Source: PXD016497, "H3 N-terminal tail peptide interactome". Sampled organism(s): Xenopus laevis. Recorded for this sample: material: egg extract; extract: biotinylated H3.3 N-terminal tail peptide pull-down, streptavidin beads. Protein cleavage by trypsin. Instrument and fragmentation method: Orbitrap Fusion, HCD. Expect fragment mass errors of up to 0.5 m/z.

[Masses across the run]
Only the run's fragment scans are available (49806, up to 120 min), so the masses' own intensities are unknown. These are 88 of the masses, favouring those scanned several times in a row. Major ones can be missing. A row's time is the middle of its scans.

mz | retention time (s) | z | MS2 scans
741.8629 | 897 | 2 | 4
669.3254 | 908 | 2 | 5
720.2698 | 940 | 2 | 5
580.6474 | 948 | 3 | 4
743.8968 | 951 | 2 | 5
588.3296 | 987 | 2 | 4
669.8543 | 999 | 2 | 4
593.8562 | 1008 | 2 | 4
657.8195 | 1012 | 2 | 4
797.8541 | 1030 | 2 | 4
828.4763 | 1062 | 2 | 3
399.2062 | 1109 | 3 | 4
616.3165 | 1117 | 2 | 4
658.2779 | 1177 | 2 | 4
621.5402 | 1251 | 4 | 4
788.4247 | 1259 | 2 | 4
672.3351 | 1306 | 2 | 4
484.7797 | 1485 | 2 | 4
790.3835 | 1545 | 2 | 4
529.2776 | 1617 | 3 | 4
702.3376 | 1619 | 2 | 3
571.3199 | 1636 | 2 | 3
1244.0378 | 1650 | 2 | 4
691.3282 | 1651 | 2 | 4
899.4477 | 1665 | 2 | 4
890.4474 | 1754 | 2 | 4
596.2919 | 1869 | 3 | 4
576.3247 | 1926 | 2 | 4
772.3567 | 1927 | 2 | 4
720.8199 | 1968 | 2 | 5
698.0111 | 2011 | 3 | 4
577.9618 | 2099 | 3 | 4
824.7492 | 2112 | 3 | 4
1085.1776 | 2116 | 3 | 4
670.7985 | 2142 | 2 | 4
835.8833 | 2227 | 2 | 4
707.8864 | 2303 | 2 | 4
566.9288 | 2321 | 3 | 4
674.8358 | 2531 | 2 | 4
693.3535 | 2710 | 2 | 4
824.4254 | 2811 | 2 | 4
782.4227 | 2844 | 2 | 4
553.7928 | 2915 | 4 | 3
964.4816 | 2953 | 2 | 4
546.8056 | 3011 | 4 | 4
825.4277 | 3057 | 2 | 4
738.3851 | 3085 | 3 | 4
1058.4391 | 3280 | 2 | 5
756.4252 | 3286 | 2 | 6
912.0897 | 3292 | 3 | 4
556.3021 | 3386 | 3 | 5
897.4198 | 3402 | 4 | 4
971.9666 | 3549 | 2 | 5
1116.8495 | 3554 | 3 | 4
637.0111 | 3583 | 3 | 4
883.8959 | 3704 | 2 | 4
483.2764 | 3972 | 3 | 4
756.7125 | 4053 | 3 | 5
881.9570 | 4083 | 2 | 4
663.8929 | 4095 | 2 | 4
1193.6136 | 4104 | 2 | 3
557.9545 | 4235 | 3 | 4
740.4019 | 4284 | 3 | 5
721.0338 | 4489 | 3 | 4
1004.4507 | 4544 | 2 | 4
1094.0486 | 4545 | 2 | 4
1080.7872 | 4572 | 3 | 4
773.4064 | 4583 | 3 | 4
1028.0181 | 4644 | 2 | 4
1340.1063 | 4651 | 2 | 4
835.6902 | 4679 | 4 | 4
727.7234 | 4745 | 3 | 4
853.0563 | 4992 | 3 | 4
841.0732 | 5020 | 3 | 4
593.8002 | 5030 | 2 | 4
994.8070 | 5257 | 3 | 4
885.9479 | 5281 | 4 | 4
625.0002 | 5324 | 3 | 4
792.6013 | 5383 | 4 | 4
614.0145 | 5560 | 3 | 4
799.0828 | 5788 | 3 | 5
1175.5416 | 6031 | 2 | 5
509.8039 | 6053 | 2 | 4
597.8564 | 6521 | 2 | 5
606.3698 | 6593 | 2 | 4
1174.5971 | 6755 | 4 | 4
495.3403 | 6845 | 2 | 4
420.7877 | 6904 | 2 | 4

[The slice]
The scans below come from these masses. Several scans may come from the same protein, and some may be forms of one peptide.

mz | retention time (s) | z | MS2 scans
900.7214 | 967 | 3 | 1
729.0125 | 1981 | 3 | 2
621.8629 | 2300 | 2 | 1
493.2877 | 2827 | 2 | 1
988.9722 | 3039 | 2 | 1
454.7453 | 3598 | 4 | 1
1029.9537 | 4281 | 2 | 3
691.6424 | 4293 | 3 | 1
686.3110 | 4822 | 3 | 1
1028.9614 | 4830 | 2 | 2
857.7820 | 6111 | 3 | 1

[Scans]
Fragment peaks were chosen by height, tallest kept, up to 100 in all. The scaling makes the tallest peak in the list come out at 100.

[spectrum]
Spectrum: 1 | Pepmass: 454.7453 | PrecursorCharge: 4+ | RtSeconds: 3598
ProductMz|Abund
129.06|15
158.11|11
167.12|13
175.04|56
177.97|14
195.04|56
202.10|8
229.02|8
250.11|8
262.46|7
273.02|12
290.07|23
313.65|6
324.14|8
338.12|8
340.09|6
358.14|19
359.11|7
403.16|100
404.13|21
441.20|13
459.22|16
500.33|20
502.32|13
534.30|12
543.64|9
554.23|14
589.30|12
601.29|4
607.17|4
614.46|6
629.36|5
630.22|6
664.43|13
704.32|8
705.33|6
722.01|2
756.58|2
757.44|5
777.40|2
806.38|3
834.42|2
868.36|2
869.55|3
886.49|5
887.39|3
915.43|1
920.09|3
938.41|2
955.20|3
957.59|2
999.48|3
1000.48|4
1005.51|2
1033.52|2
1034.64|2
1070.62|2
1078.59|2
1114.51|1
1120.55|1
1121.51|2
Potential peptides:
1) GHYTIGKELIDSVLDR - high, 99%
Peak assignments: y1 at 175.04 | y2 at 290.07 | y3 at 403.16 | y3^2 at 202.10 | y4 at 502.32 | y5 at 589.30 | y6 at 704.32 | b2 at 195.04 | b3 at 358.14 | b4 at 459.22 | b6 at 629.36 | b7 at 757.44 | b8 at 886.49 | b9 at 999.48 | b9^2 at 500.33 | y1-NH3 at 158.11 | y2-NH3 at 273.02 | b3-H2O at 340.09 | b4-H2O at 441.20 | b5-H2O at 554.23 | a2 at 167.12 | a6 at 601.29 | y3 M+1 at 404.13 | b8 M+1 at 887.39

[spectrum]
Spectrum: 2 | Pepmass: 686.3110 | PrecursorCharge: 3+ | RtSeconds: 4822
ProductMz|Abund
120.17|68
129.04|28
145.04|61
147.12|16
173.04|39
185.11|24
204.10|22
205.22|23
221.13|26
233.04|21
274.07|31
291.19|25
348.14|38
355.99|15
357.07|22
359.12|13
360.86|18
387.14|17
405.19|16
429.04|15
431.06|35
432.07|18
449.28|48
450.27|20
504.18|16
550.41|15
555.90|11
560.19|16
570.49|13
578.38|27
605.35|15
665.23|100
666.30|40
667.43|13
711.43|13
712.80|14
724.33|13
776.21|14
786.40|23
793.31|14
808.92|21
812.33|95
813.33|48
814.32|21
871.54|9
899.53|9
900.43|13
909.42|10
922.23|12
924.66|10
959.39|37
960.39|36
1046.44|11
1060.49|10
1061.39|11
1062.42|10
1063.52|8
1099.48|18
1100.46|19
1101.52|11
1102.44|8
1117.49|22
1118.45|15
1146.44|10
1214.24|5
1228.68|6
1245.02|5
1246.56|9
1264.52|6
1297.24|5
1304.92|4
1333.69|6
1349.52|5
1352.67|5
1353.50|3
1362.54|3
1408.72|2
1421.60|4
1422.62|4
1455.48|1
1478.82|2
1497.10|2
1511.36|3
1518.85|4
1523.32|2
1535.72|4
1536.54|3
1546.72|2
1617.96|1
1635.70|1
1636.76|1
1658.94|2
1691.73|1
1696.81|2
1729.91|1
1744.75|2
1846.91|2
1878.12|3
Potential peptides:
1) TATMVDSSFGTFFSETGSGK - high, 99%
Peak assignments: y1 at 147.12 | y2 at 204.10 | y3 at 291.19 | y4 at 348.14 | y5 at 449.28 | y6 at 578.38 | y7 at 665.23 | y8 at 812.33 | y9 at 959.39 | y10 at 1060.49 | y11 at 1117.49 | y12 at 1264.52 | b2 at 173.04 | b3 at 274.07 | b4 at 405.19 | b5 at 504.18 | b8 at 793.31 | y1-H2O at 129.04 | y6-H2O at 560.19 | y11-H2O at 1099.48 | y11-NH3 at 1100.46 | y12-H2O at 1246.56 | y14-NH3 at 1421.60 | y15-H2O at 1535.72 | b4-H2O at 387.14 | a2 at 145.04 | immonium F at 120.17 | y7 M+1 at 666.30 | y8 M+1 at 813.33 | y11-NH3 M+1 at 1101.52 | y11 M+1 at 1118.45 | y14-NH3 M+1 at 1422.62 | y15-H2O M+1 at 1536.54

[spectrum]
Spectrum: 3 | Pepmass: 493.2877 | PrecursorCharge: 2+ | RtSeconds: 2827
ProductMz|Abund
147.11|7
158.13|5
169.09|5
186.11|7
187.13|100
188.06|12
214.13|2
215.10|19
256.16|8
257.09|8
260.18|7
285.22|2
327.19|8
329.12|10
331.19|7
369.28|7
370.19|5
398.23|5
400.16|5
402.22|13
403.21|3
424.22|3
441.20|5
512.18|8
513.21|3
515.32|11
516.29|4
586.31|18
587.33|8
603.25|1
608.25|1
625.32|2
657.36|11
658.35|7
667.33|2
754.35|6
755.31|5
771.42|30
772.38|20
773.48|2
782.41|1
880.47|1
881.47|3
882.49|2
Potential peptides:
1) DVNAAIAAIK - high, 99%
Peak assignments: y1 at 147.11 | y2 at 260.18 | y3 at 331.19 | y4 at 402.22 | y5 at 515.32 | y6 at 586.31 | y7 at 657.36 | y8 at 771.42 | b2 at 215.10 | b3 at 329.12 | b4 at 400.16 | y8-NH3 at 754.35 | a2 at 187.13 | y4 M+1 at 403.21 | y5 M+1 at 516.29 | y6 M+1 at 587.33

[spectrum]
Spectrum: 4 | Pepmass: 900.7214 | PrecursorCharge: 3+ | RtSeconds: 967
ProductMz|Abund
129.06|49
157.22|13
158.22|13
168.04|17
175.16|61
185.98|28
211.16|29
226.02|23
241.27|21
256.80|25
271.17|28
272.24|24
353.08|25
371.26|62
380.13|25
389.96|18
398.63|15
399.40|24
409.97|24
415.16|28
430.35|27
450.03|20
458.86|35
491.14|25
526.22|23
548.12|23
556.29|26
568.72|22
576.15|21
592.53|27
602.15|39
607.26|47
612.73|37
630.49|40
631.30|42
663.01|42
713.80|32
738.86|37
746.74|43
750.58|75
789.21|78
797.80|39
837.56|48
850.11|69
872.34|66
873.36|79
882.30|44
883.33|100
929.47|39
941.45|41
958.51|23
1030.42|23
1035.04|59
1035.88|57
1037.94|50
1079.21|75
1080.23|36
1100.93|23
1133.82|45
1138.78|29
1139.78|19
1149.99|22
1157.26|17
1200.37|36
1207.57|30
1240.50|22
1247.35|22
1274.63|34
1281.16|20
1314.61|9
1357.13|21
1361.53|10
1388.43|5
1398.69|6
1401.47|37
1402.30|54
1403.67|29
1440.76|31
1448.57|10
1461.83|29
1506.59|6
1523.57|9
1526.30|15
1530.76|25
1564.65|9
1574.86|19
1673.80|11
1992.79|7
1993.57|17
Potential peptides: no confident match

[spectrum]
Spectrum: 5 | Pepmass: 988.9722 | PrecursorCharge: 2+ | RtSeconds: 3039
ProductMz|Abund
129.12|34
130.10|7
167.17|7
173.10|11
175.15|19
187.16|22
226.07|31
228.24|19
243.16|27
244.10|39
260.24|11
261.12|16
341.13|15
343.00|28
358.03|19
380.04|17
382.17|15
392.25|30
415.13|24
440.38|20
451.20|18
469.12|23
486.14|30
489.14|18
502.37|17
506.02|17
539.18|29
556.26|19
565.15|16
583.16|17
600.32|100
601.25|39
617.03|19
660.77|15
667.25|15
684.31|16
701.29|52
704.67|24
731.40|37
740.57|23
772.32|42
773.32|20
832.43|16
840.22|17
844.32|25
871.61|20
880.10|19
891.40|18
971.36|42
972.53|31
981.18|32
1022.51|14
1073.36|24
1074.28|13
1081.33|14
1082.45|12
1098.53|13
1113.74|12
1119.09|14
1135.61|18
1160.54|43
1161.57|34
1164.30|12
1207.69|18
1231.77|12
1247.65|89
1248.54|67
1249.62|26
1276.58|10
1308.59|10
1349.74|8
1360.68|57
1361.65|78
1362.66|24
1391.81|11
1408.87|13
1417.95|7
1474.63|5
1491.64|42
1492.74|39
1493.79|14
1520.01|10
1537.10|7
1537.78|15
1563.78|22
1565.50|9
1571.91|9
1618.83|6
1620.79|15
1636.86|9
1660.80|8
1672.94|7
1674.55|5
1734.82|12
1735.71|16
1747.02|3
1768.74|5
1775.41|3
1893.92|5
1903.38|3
Potential peptides:
1) NQDGAMLSSSDVATPSLQR - high, 99%
Peak assignments: y1 at 175.15 | y5 at 600.32 | y6 at 701.29 | y7 at 772.32 | y8 at 871.61 | y10 at 1073.36 | y11 at 1160.54 | y12 at 1247.65 | y13 at 1360.68 | y14 at 1491.64 | y17 at 1734.82 | b2 at 243.16 | b3 at 358.03 | b4 at 415.13 | b5 at 486.14 | b6 at 617.03 | b13 at 1276.58 | b15 at 1474.63 | b17 at 1674.55 | y6-NH3 at 684.31 | b2-NH3 at 226.07 | b3-NH3 at 341.13 | b5-NH3 at 469.12 | y5 M+1 at 601.25 | y7 M+1 at 773.32 | y10 M+1 at 1074.28 | y11 M+1 at 1161.57 | y12 M+1 at 1248.54 | y14 M+1 at 1492.74

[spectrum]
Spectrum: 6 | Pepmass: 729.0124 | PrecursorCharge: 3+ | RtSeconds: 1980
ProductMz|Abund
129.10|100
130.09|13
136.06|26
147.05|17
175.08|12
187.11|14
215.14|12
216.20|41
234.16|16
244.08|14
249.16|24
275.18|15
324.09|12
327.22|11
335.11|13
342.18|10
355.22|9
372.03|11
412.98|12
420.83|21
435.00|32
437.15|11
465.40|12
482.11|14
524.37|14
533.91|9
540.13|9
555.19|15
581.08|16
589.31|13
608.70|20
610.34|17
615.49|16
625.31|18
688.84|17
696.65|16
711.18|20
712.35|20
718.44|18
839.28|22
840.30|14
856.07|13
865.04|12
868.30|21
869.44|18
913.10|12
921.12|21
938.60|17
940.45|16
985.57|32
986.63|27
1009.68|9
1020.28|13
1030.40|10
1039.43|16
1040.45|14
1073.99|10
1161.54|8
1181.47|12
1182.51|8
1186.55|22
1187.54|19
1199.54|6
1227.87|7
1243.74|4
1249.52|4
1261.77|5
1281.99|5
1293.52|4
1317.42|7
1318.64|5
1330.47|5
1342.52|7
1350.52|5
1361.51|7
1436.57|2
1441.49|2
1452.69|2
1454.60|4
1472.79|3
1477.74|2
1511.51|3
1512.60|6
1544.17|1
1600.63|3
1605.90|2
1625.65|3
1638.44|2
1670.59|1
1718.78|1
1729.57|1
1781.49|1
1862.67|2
Potential peptides:
1) SKEIESGHMFTVNDQFTSK - high, 99%
Peak assignments: y1 at 147.05 | y2 at 234.16 | y3 at 335.11 | y4 at 482.11 | y5 at 610.34 | y7 at 839.28 | y8 at 938.60 | y9 at 1039.43 | y10 at 1186.55 | y11 at 1317.42 | y12 at 1454.60 | y13 at 1511.51 | y14^3 at 533.91 | y16^2 at 921.12 | y17^2 at 985.57 | b2 at 216.20 | b8 at 868.30 | b8^2 at 435.00 | b18^2 at 1020.28 | y1-H2O at 129.10 | y12-H2O at 1436.57 | b3-H2O at 327.22 | b11-H2O^2 at 615.49 | y7 M+1 at 840.30 | y10 M+1 at 1187.54

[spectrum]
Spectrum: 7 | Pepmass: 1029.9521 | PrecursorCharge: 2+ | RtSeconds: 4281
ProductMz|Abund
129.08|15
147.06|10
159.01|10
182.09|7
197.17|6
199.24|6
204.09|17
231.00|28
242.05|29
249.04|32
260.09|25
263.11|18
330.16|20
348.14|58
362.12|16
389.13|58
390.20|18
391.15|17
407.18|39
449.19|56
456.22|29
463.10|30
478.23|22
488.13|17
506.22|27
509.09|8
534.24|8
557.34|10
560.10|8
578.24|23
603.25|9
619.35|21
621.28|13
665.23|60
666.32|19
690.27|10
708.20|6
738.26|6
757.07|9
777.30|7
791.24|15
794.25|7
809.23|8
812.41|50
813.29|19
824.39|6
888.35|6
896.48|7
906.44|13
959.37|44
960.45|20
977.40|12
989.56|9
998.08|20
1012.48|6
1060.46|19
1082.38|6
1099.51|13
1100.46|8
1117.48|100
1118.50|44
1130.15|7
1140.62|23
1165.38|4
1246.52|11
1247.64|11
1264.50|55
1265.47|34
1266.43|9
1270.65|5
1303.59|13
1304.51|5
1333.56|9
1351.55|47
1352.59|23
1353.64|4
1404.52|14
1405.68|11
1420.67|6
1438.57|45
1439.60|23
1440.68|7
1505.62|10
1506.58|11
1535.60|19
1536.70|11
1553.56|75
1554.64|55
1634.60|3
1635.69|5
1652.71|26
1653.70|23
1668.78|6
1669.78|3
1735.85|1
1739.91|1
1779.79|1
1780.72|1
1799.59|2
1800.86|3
Potential peptides:
1) SATM(ox)VDSSFGTFFSETGSGK - high, 99%
Peak assignments: y1 at 147.06 | y2 at 204.09 | y4 at 348.14 | y5 at 449.19 | y6 at 578.24 | y7 at 665.23 | y8 at 812.41 | y9 at 959.37 | y10 at 1060.46 | y11 at 1117.48 | y12 at 1264.50 | y13 at 1351.55 | y14 at 1438.57 | y15 at 1553.56 | y16 at 1652.71 | y17 at 1799.59 | b2 at 159.01 | b3 at 260.09 | b4 at 407.18 | b5 at 506.22 | b6 at 621.28 | b7 at 708.20 | y1-H2O at 129.08 | y4-H2O at 330.16 | y6-H2O at 560.10 | y8-H2O at 794.25 | y11-H2O at 1099.51 | y12-H2O at 1246.52 | y13-H2O at 1333.56 | y14-H2O at 1420.67 | y15-H2O at 1535.60 | y16-H2O at 1634.60 | y16-NH3 at 1635.69 | y19-H2O^2 at 977.40 | b3-H2O at 242.05 | b4-H2O at 389.13 | b5-H2O at 488.13 | b6-H2O at 603.25 | b7-H2O at 690.27 | b11-H2O at 1082.38 | a5 at 478.23 | b4-H2O M+1 at 390.20 | y7 M+1 at 666.32 | y8 M+1 at 813.29 | y9 M+1 at 960.45 | y11 M+1 at 1118.50 | y12-H2O M+1 at 1247.64 | y12 M+1 at 1265.47 | y13 M+1 at 1352.59 | y14 M+1 at 1439.60 | y15-H2O M+1 at 1536.70 | y15 M+1 at 1554.64 | y16 M+1 at 1653.70

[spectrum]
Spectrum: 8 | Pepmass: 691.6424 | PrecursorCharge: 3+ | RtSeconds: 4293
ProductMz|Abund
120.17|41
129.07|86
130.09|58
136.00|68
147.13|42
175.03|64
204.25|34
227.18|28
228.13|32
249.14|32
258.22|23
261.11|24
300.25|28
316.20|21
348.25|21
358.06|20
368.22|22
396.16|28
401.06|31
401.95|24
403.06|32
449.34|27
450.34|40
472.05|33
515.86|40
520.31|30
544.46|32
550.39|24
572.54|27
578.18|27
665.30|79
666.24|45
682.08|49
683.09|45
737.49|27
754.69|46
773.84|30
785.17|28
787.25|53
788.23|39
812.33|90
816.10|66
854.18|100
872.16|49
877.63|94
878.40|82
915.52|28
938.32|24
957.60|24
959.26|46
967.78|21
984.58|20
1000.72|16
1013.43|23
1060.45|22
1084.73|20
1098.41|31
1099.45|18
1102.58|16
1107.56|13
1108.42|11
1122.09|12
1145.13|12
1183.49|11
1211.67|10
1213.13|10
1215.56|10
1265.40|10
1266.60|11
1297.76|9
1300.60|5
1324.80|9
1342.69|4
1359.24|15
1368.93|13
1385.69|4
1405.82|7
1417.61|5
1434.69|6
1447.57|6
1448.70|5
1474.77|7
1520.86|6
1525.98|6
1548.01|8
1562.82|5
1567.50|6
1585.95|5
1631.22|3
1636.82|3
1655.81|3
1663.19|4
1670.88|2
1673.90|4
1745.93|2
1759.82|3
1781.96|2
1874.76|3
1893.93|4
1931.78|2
Relative to scan 2, this peptide measures about 15.99 Da heavier. The peaks in common include scan 2's y2, y4, y5, y6, y7, y8, y9 and y10. Moved by the same mass: that scan's b5 to 520.31.
Potential peptides:
1) TATM(ox)VDSSFGTFFSETGSGK - high, 99%
Peak assignments: y1 at 147.13 | y2 at 204.25 | y4 at 348.25 | y5 at 449.34 | y6 at 578.18 | y7 at 665.30 | y8 at 812.33 | y9 at 959.26 | y10 at 1060.45 | b5 at 520.31 | b10 at 1013.43 | y1-H2O at 129.07 | y11-H2O^2 at 550.39 | b9-H2O at 938.32 | immonium F at 120.17 | y7 M+1 at 666.24

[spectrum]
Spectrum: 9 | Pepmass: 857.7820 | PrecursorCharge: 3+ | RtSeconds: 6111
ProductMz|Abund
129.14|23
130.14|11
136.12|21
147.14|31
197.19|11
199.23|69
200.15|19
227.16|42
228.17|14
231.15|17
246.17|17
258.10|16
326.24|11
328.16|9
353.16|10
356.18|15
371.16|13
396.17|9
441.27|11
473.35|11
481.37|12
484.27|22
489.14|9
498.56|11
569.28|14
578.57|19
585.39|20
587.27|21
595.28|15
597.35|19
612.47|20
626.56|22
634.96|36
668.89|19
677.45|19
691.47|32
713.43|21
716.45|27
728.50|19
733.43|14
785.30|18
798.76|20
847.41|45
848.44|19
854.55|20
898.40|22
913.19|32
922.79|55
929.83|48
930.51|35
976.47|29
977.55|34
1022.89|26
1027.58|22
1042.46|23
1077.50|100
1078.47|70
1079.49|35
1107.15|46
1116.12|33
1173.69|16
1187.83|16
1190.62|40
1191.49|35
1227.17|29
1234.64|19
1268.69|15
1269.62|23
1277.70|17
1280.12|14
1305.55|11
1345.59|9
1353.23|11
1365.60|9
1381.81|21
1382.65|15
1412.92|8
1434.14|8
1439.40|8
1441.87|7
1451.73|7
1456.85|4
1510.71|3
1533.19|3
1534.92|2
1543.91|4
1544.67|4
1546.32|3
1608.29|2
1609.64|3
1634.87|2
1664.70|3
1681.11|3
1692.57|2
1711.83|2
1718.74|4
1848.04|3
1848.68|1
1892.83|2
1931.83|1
Potential peptides:
1) LLEQLKEQGDNLLTEMENNLVK - high, 99%
Peak assignments: y1 at 147.14 | y2 at 246.17 | y4 at 473.35 | y5 at 587.27 | y6 at 716.45 | y7 at 847.41 | y8 at 976.47 | y9 at 1077.50 | y10 at 1190.62 | b2 at 227.16 | b3 at 356.18 | b4 at 484.27 | b5 at 597.35 | b11 at 1268.69 | b11^2 at 634.96 | b12 at 1381.81 | b12^2 at 691.47 | b14^2 at 798.76 | b19^2 at 1107.15 | y1-H2O at 129.14 | a2 at 199.23 | a3 at 328.16 | y7 M+1 at 848.44 | y9 M+1 at 1078.47 | y10 M+1 at 1191.49 | b12 M+1 at 1382.65

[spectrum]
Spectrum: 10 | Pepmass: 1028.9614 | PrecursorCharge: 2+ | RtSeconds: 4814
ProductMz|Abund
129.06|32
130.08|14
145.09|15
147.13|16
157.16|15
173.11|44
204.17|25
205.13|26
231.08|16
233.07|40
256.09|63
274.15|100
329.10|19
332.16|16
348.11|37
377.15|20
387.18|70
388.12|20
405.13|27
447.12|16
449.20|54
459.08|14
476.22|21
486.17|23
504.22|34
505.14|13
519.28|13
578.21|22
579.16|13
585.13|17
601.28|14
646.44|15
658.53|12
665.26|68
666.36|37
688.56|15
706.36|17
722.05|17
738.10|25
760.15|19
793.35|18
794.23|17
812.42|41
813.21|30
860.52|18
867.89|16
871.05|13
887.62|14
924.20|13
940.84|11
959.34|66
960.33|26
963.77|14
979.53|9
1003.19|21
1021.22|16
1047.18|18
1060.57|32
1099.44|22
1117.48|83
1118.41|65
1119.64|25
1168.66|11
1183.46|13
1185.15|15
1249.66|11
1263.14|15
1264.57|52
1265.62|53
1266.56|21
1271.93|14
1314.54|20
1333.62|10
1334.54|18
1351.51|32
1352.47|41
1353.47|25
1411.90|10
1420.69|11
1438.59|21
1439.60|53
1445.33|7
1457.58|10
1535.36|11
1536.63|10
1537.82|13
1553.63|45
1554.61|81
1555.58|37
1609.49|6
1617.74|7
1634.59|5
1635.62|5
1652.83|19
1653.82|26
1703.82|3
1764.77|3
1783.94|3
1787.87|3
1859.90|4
Same neutral mass as scan 2, in a different charge state and at about the same time. The peaks in common include that scan's y5, y6, y7, y8, y9, y10, y11 and y12.
Potential peptides:
1) TATMVDSSFGTFFSETGSGK - high, 99%
Peak assignments: y1 at 147.13 | y2 at 204.17 | y4 at 348.11 | y5 at 449.20 | y6 at 578.21 | y7 at 665.26 | y8 at 812.42 | y9 at 959.34 | y10 at 1060.57 | y11 at 1117.48 | y12 at 1264.57 | y13 at 1351.51 | y14 at 1438.59 | y15 at 1553.63 | y16 at 1652.83 | y17 at 1783.94 | b2 at 173.11 | b3 at 274.15 | b4 at 405.13 | b5 at 504.22 | b7 at 706.36 | b8 at 793.35 | y1-H2O at 129.06 | y11-H2O at 1099.44 | y13-H2O at 1333.62 | y13-NH3 at 1334.54 | y15-NH3 at 1536.63 | y16-H2O at 1634.59 | b3-H2O at 256.09 | b4-H2O at 387.18 | b5-H2O at 486.17 | b6-H2O at 601.28 | a2 at 145.09 | a4 at 377.15 | a5 at 476.22 | b4-H2O M+1 at 388.12 | b5 M+1 at 505.14 | y7 M+1 at 666.36 | y9 M+1 at 960.33 | y11 M+1 at 1118.41

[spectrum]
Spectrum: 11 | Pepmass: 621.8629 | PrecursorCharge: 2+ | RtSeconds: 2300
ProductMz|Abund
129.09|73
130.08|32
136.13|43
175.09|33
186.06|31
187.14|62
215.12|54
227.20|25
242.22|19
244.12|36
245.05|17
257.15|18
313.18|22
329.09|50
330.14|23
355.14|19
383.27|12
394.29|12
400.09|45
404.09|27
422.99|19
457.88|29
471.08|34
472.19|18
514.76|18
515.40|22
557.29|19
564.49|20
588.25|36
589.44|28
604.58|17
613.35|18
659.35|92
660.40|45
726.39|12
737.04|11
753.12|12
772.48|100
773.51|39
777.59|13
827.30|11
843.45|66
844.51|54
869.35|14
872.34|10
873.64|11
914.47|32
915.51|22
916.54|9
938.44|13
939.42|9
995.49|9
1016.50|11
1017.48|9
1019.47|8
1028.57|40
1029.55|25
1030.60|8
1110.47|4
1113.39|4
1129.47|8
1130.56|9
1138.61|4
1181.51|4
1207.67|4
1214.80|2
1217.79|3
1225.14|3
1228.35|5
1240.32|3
Against scan 3, this peptide measures about 257.15 Da heavier. Recurring here: that scan's b2, b3 and b4. Shifted by that mass: scan 3's y1 to 404.09 (y3 here), y3 to 588.25 (y5 here), y4 to 659.35 (y6 here), y5 to 772.48 (y7 here), y6 to 843.45 (y8 here).
Potential peptides:
1) DVNAAIAAIKTR - high, 99%
Peak assignments: y1 at 175.09 | y3 at 404.09 | y5 at 588.25 | y6 at 659.35 | y7 at 772.48 | y8 at 843.45 | y9 at 914.47 | y9^2 at 457.88 | y10 at 1028.57 | y10^2 at 514.76 | y11^2 at 564.49 | b2 at 215.12 | b3 at 329.09 | b4 at 400.09 | b5 at 471.08 | b8 at 726.39 | y11-NH3 at 1110.47 | a2 at 187.14 | y6 M+1 at 660.40 | y7 M+1 at 773.51 | y9 M+1 at 915.51 | y10 M+1 at 1029.55

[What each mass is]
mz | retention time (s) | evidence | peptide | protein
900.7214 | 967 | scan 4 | unassigned | -
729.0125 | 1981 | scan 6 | SKEIESGHMFTVNDQFTSK | cul3a (or a close relative)
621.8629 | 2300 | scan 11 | DVNAAIAAIKTR | Tubulin alpha chain (A0A974HTA2)
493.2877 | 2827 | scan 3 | DVNAAIAAIK | Tubulin alpha chain (A0A974HTA2)
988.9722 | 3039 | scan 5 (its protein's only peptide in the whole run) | NQDGAMLSSSDVATPSLQR | eif4enif1.L (rests on one peptide)
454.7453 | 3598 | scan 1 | GHYTIGKELIDSVLDR | Tubulin alpha chain (A0A974HTA2)
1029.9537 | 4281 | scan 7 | SATM(ox)VDSSFGTFFSETGSGK | Tubulin alpha chain (A0A974HTA2)
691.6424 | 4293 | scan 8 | TATM(ox)VDSSFGTFFSETGSGK | a variant or close relative of Tubulin alpha chain (A0A974HTA2)
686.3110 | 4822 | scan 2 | TATMVDSSFGTFFSETGSGK | a variant or close relative of Tubulin alpha chain (A0A974HTA2)
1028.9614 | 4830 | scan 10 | TATMVDSSFGTFFSETGSGK | a variant or close relative of Tubulin alpha chain (A0A974HTA2)
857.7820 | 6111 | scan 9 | LLEQLKEQGDNLLTEMENNLVK | Nuclear factor 7, ovary (Q91431)

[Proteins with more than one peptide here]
- Scans 1, 2, 3, 7, 8, 10 and 11: 5 peptides of Tubulin alpha chain (XELAEV_18017872mg, A0A974HTA2) or of its close relatives.